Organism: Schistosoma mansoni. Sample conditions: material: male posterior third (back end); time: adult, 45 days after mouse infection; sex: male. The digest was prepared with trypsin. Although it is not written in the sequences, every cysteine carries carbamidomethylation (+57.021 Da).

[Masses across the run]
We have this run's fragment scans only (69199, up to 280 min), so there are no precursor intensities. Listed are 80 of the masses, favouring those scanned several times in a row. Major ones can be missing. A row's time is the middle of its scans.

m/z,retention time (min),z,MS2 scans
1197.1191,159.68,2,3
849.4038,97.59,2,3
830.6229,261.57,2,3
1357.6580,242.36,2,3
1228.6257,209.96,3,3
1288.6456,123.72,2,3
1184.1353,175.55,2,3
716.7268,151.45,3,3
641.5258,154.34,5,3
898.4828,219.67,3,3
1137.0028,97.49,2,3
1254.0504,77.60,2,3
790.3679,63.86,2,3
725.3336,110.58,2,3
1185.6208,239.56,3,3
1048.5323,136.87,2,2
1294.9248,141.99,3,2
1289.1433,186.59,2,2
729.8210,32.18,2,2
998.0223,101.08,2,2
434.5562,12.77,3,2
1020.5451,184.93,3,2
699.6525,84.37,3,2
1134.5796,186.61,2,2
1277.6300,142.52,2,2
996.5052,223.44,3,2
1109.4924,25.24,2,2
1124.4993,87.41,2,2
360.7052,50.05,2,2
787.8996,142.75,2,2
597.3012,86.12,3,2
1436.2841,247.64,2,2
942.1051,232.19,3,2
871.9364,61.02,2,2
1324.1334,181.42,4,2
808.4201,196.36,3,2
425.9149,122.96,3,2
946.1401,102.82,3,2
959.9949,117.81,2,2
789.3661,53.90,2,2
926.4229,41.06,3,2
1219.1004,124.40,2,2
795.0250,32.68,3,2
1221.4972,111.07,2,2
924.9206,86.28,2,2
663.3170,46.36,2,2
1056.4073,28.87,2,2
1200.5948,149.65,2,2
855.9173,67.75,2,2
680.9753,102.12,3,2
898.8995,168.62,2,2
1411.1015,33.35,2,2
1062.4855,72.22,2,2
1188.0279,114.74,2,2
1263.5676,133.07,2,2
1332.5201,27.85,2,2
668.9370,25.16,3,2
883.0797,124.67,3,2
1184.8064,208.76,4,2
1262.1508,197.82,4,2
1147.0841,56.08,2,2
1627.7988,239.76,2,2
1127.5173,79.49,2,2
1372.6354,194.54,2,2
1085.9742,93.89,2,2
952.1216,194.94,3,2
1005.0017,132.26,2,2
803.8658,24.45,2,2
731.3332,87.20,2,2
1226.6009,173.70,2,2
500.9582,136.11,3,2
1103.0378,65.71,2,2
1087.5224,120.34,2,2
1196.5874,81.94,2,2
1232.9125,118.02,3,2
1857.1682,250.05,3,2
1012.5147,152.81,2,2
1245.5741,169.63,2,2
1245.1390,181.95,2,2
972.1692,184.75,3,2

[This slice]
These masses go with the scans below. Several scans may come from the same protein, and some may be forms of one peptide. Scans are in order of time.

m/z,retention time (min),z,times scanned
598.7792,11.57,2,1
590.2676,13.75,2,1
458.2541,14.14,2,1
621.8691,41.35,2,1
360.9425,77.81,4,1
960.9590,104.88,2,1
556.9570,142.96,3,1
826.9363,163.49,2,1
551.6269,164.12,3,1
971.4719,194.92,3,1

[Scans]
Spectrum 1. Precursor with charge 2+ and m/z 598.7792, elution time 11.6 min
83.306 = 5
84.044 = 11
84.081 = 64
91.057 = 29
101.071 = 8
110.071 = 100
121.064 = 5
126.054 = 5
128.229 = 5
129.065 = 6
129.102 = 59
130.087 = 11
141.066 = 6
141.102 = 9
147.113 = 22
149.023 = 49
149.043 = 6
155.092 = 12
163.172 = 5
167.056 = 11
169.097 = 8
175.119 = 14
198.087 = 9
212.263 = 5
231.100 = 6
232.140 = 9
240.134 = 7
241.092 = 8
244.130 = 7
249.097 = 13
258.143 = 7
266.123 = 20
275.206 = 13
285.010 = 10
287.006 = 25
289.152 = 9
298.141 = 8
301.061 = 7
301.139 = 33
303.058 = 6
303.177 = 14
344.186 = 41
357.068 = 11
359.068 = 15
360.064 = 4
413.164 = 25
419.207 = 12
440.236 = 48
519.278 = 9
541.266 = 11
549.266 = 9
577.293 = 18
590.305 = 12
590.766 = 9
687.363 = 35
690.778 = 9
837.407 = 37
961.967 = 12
Marked peaks:
84.044: immonium Q-NH3
101.071: a1
110.071: immonium H
175.119: y1
198.087: b2-H2O
232.140: y2
266.123: int HAG
289.152: y5²⁺
303.177: y3
419.207: y7²⁺
440.236: y4
577.293: y5
837.407: y7
Shortlist:
1. QSGSPYHHAGR, 99%
Source protein: Putative dnaj homolog subfamily B member 2, 6, 8 (G4VPH9)

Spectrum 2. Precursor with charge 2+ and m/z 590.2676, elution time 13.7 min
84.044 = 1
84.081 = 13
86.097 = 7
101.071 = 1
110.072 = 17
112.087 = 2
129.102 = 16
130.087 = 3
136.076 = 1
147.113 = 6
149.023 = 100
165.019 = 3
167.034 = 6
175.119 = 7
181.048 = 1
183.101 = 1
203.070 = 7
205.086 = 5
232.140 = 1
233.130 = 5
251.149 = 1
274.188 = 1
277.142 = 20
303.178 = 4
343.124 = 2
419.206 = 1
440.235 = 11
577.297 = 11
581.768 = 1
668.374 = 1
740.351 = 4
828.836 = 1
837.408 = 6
Relative to scan 1, the neutral mass is about 17.02 Da lighter. Shared peaks include scan 1's y1, y2, y3, y4, y5, y7 and y7²⁺.
Marked peaks:
84.044: a1
101.071: immonium Q
110.072: immonium H
112.087: immonium R-NH3
136.076: immonium Y
175.119: y1
232.140: y2
303.178: y3
343.124: b4
419.206: y7²⁺
440.235: y4
577.297: y5
740.351: y6
837.408: y7
Shortlist:
1. [Gln->pyro-Glu]-QSGSPYHHAGR, 99%
Source protein: Putative dnaj homolog subfamily B member 2, 6, 8 (G4VPH9)

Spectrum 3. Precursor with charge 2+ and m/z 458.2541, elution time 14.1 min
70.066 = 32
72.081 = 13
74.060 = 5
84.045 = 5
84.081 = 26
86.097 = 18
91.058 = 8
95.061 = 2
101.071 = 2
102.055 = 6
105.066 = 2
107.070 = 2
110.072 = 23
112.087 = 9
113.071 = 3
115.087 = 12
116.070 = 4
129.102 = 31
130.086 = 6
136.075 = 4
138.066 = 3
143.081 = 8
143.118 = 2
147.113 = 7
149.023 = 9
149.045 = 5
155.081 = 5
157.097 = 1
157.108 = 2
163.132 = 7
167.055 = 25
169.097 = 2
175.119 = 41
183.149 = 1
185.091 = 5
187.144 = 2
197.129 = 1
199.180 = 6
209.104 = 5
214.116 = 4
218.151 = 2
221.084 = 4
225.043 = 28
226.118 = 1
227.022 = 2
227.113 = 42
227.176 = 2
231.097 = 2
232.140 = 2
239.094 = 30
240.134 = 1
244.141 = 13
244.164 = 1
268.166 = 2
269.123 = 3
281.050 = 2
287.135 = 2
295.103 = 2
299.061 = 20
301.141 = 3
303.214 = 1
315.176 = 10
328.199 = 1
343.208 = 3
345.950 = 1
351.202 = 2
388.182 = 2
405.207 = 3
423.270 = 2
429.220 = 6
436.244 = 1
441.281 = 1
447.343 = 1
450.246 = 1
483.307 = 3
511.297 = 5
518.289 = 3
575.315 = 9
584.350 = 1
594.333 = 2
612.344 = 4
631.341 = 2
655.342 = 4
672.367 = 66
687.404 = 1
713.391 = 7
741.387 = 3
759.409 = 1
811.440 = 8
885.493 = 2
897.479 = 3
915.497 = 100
Marked peaks:
70.066: immonium P
74.060: immonium T
84.045: immonium E-H2O
86.097: immonium L/I
102.055: immonium E
112.087: immonium R-NH3
157.108: y1-H2O
175.119: y1
227.113: b2-NH3
244.141: b2
268.166: int PGL
287.135: y2-NH3
388.182: y3-NH3
405.207: y3
511.297: b5
518.289: y4
575.315: y5
584.350: a6
594.333: b6-H2O
612.344: b6
655.342: y6-NH3
672.367: y6
713.391: a7
741.387: b7
811.440: y7-NH3
915.497: parent
Shortlist:
1. SRPGLTER, 99%
Source protein: Lysine--tRNA ligase (A0A3Q0KK01)

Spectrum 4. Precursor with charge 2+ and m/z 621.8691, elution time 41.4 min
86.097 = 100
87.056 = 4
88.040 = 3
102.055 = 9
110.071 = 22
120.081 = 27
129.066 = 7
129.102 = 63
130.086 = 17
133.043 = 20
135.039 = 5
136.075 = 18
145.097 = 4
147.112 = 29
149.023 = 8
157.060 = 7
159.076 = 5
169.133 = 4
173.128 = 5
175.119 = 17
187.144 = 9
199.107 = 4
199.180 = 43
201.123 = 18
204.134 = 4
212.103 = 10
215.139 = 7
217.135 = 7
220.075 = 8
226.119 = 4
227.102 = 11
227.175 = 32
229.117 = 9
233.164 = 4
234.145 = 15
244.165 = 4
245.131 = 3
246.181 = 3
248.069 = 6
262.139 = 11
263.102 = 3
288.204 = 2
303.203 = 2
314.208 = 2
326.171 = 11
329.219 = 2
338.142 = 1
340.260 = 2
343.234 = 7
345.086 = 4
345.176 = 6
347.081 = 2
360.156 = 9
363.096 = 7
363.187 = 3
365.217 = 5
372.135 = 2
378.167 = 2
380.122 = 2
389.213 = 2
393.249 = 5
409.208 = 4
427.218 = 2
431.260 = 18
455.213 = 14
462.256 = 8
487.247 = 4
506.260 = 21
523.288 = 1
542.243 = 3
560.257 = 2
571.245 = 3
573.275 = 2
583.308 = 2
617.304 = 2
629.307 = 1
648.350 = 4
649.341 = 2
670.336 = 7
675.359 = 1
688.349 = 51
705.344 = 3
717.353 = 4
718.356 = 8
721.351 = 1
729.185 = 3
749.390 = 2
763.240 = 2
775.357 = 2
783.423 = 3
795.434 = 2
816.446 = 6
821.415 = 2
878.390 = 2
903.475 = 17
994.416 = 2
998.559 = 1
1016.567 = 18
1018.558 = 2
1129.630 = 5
Marked peaks:
86.097: immonium L/I
102.055: immonium E
129.102: y1-H2O
130.086: y1-NH3
147.112: y1
173.128: int LS-CO
199.107: int PE-CO
199.180: a2
201.123: int LS
227.102: int PE
227.175: b2
229.117: int EV
234.145: y2
314.208: int LLS
326.171: int PEV
329.219: int LSK
340.260: b3
345.176: y3-H2O
363.187: y3
455.213: int PEVE
462.256: y4
542.243: int PEVES
670.336: y6-H2O
688.349: y6
816.446: y7
903.475: y8
998.559: y9-H2O
1016.567: y9
Shortlist:
1. ILLSKPEVESK, 99%
Source protein: Acyl carrier protein (G4VSN6)

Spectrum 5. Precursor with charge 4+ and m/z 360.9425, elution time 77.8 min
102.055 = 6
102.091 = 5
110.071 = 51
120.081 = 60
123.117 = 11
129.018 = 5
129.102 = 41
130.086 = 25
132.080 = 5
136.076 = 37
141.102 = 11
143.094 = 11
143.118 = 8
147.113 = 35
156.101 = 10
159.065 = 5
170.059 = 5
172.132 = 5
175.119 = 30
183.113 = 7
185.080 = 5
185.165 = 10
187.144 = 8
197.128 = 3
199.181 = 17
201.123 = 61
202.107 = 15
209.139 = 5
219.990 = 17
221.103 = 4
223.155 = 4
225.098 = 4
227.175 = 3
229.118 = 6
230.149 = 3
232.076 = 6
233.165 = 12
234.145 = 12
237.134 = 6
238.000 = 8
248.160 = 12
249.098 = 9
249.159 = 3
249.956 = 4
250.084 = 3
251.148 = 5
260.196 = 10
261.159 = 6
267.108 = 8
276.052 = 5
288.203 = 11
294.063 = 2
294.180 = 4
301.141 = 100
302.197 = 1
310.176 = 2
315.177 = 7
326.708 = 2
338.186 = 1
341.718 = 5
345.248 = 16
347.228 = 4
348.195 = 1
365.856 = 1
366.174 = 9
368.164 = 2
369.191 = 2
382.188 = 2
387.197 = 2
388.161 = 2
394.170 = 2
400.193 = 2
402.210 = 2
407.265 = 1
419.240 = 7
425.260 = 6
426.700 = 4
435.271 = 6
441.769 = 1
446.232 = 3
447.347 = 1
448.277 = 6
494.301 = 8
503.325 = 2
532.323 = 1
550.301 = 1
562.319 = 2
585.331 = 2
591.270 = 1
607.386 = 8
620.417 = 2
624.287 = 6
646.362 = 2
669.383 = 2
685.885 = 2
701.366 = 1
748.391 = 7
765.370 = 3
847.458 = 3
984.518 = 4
Marked peaks:
102.055: immonium E
110.071: immonium H
129.102: y1-H2O
130.086: y1-NH3
136.076: immonium Y
147.113: y1
201.123: a2
229.118: b2
230.149: y2-H2O
248.160: y2
310.176: b3-H2O
366.174: int VEH
388.161: int YHS
400.193: int HVY
448.277: y4
585.331: y5
748.391: y6
847.458: y7
984.518: y8
Shortlist:
1. DIVEHVYHSITK, 99%
Source protein: Acyl carrier protein (G4VSN6)

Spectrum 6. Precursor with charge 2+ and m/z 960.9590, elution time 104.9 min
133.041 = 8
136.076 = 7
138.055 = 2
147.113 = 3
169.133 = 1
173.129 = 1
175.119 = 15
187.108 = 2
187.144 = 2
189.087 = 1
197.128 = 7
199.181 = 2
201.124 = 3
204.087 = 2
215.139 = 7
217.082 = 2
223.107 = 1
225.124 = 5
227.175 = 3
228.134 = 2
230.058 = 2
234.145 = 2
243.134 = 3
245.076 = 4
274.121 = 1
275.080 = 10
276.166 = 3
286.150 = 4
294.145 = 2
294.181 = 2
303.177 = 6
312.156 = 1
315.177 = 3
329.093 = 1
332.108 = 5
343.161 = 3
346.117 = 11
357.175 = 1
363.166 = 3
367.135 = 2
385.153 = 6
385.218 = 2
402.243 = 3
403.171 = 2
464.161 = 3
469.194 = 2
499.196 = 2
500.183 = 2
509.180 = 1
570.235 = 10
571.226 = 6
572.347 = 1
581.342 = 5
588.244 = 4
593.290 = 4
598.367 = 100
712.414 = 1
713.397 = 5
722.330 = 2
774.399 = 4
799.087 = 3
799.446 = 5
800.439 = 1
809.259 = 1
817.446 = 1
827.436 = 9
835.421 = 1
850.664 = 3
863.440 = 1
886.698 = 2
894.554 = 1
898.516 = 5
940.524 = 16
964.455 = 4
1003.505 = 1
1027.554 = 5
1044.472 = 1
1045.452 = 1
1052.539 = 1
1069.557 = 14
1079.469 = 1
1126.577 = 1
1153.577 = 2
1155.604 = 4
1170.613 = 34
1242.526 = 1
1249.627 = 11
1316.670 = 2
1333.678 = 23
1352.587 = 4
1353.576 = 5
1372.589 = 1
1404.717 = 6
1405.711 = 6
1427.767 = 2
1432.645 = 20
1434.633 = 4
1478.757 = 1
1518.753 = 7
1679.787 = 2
Marked peaks:
136.076: immonium Y
169.133: int PV-CO
175.119: y1
197.128: int PV
215.139: a2
225.124: b2-H2O
228.134: int LN
243.134: b2
274.121: int LC
275.080: int CN
286.150: y2-NH3
303.177: y2
312.156: int DPV
343.161: int LND
346.117: int CNA
357.175: int ELN
385.153: b3-H2O
385.218: y3-NH3
402.243: y3
403.171: b3
499.196: b4-H2O
500.183: b4-NH3
509.180: int CNAY
570.235: b5-H2O
571.226: b5-NH3
581.342: y5-NH3
588.244: b5
598.367: y5
713.397: y6
827.436: y7
940.524: y8
1052.539: y9-NH3
1069.557: y9
1153.577: y10-NH3
1170.613: y10
1333.678: y11
1404.717: y12
1405.711: y12 isotope
1518.753: y13
Shortlist:
1. ELCNAYTELNDPVVQR, 99%
Source protein: Lysine--tRNA ligase (A0A3Q0KK01)

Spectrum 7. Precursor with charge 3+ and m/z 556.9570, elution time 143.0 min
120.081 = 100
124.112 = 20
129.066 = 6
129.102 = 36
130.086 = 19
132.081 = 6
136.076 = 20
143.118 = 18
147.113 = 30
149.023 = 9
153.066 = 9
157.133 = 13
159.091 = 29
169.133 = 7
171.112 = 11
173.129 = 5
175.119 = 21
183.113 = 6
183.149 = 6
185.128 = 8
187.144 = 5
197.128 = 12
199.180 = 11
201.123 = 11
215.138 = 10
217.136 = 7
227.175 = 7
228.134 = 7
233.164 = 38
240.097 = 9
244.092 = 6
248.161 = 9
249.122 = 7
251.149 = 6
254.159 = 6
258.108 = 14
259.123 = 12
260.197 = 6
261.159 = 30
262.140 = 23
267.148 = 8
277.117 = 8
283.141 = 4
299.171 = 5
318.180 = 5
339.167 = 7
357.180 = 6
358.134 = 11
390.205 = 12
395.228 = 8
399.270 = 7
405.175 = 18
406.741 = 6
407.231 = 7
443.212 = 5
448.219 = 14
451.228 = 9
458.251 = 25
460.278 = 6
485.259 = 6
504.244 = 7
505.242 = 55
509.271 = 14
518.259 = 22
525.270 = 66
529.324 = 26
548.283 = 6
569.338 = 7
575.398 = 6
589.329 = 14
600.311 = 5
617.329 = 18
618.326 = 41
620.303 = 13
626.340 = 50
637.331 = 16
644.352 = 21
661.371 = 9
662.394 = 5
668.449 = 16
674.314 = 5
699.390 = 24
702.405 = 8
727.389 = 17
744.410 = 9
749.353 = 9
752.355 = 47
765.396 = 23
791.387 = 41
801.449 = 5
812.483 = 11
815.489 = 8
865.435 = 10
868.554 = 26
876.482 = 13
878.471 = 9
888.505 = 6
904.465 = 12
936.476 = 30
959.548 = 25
Marked peaks:
120.081: immonium F
129.102: y1-H2O
130.086: y1-NH3
147.113: y1
159.091: immonium W
254.159: b2
262.140: y2
318.180: int FIG
448.219: y3
458.251: b4
505.242: y4
600.311: y5-H2O
618.326: y5
626.340: b6-H2O
644.352: b6
727.389: b7-CH4SO
765.396: y6
791.387: b7
876.482: a8
878.471: y7
904.465: b8
Shortlist:
1. RPFGVSM[Oxidation]LFIGWDK, 99%
Source protein: Proteasome subunit alpha type (G4M183)

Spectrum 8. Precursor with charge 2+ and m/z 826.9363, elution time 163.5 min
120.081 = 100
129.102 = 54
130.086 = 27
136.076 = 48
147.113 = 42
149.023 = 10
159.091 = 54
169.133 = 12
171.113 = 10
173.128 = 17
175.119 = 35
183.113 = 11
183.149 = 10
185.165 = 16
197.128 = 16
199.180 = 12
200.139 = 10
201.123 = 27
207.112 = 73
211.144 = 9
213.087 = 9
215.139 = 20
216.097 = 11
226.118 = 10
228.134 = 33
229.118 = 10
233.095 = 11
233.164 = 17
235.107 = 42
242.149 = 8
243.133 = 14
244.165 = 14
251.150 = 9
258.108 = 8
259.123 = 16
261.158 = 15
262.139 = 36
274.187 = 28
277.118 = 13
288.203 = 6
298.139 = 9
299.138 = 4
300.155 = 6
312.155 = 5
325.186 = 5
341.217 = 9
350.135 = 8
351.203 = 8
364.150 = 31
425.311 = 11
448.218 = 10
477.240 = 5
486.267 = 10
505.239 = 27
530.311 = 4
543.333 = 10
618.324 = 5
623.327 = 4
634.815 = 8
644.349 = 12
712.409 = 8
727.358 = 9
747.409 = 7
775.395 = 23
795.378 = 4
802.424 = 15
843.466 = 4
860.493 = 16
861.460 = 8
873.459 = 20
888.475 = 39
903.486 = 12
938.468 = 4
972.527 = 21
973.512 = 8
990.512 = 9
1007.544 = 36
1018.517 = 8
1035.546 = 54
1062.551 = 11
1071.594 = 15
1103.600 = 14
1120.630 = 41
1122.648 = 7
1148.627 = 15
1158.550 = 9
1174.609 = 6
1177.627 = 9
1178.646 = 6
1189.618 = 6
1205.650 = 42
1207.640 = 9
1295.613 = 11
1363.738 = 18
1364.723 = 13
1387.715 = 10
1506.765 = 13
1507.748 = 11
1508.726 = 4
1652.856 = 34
Against scan 7, the neutral mass is about 15.99 Da lighter. The peaks in common include scan 7's b6, y1, y2, y3, y4 and y5. Moved by the same mass: scan 7's b7 to 775.395, b8 to 888.475.
Marked peaks:
120.081: immonium F
129.102: y1-H2O
130.086: y1-NH3
147.113: y1
159.091: immonium W
262.139: y2
448.218: y3
505.239: y4
618.324: y5
644.349: b6
775.395: b7
888.475: b8
1007.544: a9
1018.517: b9-NH3
1035.546: b9
1120.630: a10
1148.627: b10
1205.650: b11
1506.765: b13
1652.856: parent
Shortlist:
1. RPFGVSMLFIGWDK, 99%
Source protein: Proteasome subunit alpha type (G4M183)

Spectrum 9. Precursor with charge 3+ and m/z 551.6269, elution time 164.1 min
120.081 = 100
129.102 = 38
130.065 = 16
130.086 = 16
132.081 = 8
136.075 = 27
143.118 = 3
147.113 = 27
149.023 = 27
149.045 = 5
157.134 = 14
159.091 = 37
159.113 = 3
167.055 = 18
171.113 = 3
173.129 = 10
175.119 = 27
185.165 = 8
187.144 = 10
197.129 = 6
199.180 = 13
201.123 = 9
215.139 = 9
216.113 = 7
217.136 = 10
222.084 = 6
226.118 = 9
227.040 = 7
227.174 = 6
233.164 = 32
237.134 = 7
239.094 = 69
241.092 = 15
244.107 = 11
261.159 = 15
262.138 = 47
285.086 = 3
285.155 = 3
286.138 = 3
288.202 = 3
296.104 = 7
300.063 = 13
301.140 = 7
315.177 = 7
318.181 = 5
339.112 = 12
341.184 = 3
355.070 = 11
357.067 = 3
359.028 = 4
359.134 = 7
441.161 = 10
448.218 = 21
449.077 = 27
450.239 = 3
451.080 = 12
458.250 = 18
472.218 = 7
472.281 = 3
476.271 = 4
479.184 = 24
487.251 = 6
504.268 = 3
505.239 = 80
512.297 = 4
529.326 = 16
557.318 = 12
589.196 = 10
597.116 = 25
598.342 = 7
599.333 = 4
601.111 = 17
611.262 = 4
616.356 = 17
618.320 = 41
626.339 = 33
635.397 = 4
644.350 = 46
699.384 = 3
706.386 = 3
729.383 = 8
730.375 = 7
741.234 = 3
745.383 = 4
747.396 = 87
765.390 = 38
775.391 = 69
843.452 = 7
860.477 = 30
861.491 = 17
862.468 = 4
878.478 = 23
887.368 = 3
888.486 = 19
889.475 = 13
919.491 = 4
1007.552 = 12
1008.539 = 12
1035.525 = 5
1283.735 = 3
Same neutral mass as scan 8, at another charge. The peaks in common include scan 8's b6, b7, y1, y2, y3, y4 and y5.
Marked peaks:
120.081: immonium F
129.102: y1-H2O
130.086: y1-NH3
143.118: int IG-CO
147.113: y1
159.091: immonium W
171.113: int IG
216.113: int GW-CO
233.164: int LF-CO
237.134: b2-NH3
244.107: int GW
261.159: int LF
262.138: y2
318.181: int FIG
359.134: int GWD
448.218: y3
458.250: b4
472.218: int IGWD
505.239: y4
529.326: a5
557.318: b5
616.356: a6
618.320: y5
626.339: b6-H2O
644.350: b6
747.396: a7
765.390: y6
775.391: b7
878.478: y7
Shortlist:
1. RPFGVSMLFIGWDK, 99%
Source protein: Proteasome subunit alpha type (G4M183)

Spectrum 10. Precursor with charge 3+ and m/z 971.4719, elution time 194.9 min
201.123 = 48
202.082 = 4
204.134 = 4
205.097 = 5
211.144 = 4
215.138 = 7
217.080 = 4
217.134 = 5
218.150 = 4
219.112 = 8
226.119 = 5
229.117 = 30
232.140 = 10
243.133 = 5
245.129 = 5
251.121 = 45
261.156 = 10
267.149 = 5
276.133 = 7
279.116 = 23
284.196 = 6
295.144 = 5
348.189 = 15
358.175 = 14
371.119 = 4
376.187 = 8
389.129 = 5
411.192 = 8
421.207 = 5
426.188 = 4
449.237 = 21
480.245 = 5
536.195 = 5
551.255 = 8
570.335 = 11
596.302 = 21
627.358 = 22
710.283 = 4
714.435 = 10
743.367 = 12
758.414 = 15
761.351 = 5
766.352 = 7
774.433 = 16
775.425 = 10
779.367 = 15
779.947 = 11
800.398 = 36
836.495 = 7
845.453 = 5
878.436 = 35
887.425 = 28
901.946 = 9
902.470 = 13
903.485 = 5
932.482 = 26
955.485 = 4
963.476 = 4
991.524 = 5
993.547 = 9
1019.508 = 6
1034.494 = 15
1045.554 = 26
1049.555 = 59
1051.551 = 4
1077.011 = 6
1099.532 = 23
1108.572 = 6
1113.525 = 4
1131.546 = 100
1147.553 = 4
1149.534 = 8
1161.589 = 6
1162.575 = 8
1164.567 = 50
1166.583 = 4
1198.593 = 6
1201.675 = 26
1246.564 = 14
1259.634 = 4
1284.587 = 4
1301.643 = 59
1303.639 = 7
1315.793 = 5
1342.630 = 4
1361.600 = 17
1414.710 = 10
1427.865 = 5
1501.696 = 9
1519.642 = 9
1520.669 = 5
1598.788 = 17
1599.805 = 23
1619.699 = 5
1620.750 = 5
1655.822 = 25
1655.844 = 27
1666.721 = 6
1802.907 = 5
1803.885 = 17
Marked peaks:
201.123: a2
202.082: int GSG
229.117: b2
232.140: y2
276.133: int FAG
348.189: a3
358.175: b3-H2O
376.187: b3
570.335: y5
627.358: y6
743.367: b8-H2O
774.433: y7
901.946: y16²⁺
902.470: y8
1049.555: y9
1147.553: y10-NH3
1161.589: y21²⁺
1164.567: y10
1284.587: b24²⁺
1301.643: y11
1342.630: y25²⁺
1414.710: y12
1598.788: y14
1599.805: y14 isotope
1655.822: y15
1802.907: y16
Shortlist:
1. EVFAGSGLDSFFGPSIHDFQFGPQLGR, 99%
Source protein: Putative dnaj homolog subfamily B member 2, 6, 8 (G4VPH9)

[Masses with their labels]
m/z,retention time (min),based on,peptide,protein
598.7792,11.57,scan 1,QSGSPYHHAGR,"Putative dnaj homolog subfamily B member 2, 6, 8 (G4VPH9)"
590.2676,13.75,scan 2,[Gln->pyro-Glu]-QSGSPYHHAGR,"Putative dnaj homolog subfamily B member 2, 6, 8 (G4VPH9)"
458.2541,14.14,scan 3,SRPGLTER,Lysine--tRNA ligase (A0A3Q0KK01)
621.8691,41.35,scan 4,ILLSKPEVESK,Acyl carrier protein (G4VSN6)
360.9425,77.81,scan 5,DIVEHVYHSITK,Acyl carrier protein (G4VSN6)
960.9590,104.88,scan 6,ELCNAYTELNDPVVQR,Lysine--tRNA ligase (A0A3Q0KK01)
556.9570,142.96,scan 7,RPFGVSM[Oxidation]LFIGWDK,Proteasome subunit alpha type (G4M183)
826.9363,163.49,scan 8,RPFGVSMLFIGWDK,Proteasome subunit alpha type (G4M183)
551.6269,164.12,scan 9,RPFGVSMLFIGWDK,Proteasome subunit alpha type (G4M183)
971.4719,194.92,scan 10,EVFAGSGLDSFFGPSIHDFQFGPQLGR,"Putative dnaj homolog subfamily B member 2, 6, 8 (G4VPH9)"

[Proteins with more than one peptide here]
- Scans 1, 2 and 10: 2 peptides of Putative dnaj homolog subfamily B member 2, 6, 8 (G4VPH9). These scans cover residues 105-131 and 144-154 of its 270 residues.
- Scans 3 and 6: 2 peptides of Lysine--tRNA ligase (A0A3Q0KK01). These scans cover residues 438-445 and 454-469 of its 634 residues.
- Scans 4 and 5: 2 peptides of Acyl carrier protein (G4VSN6). These scans cover residues 53-63 and 124-135 of its 140 residues.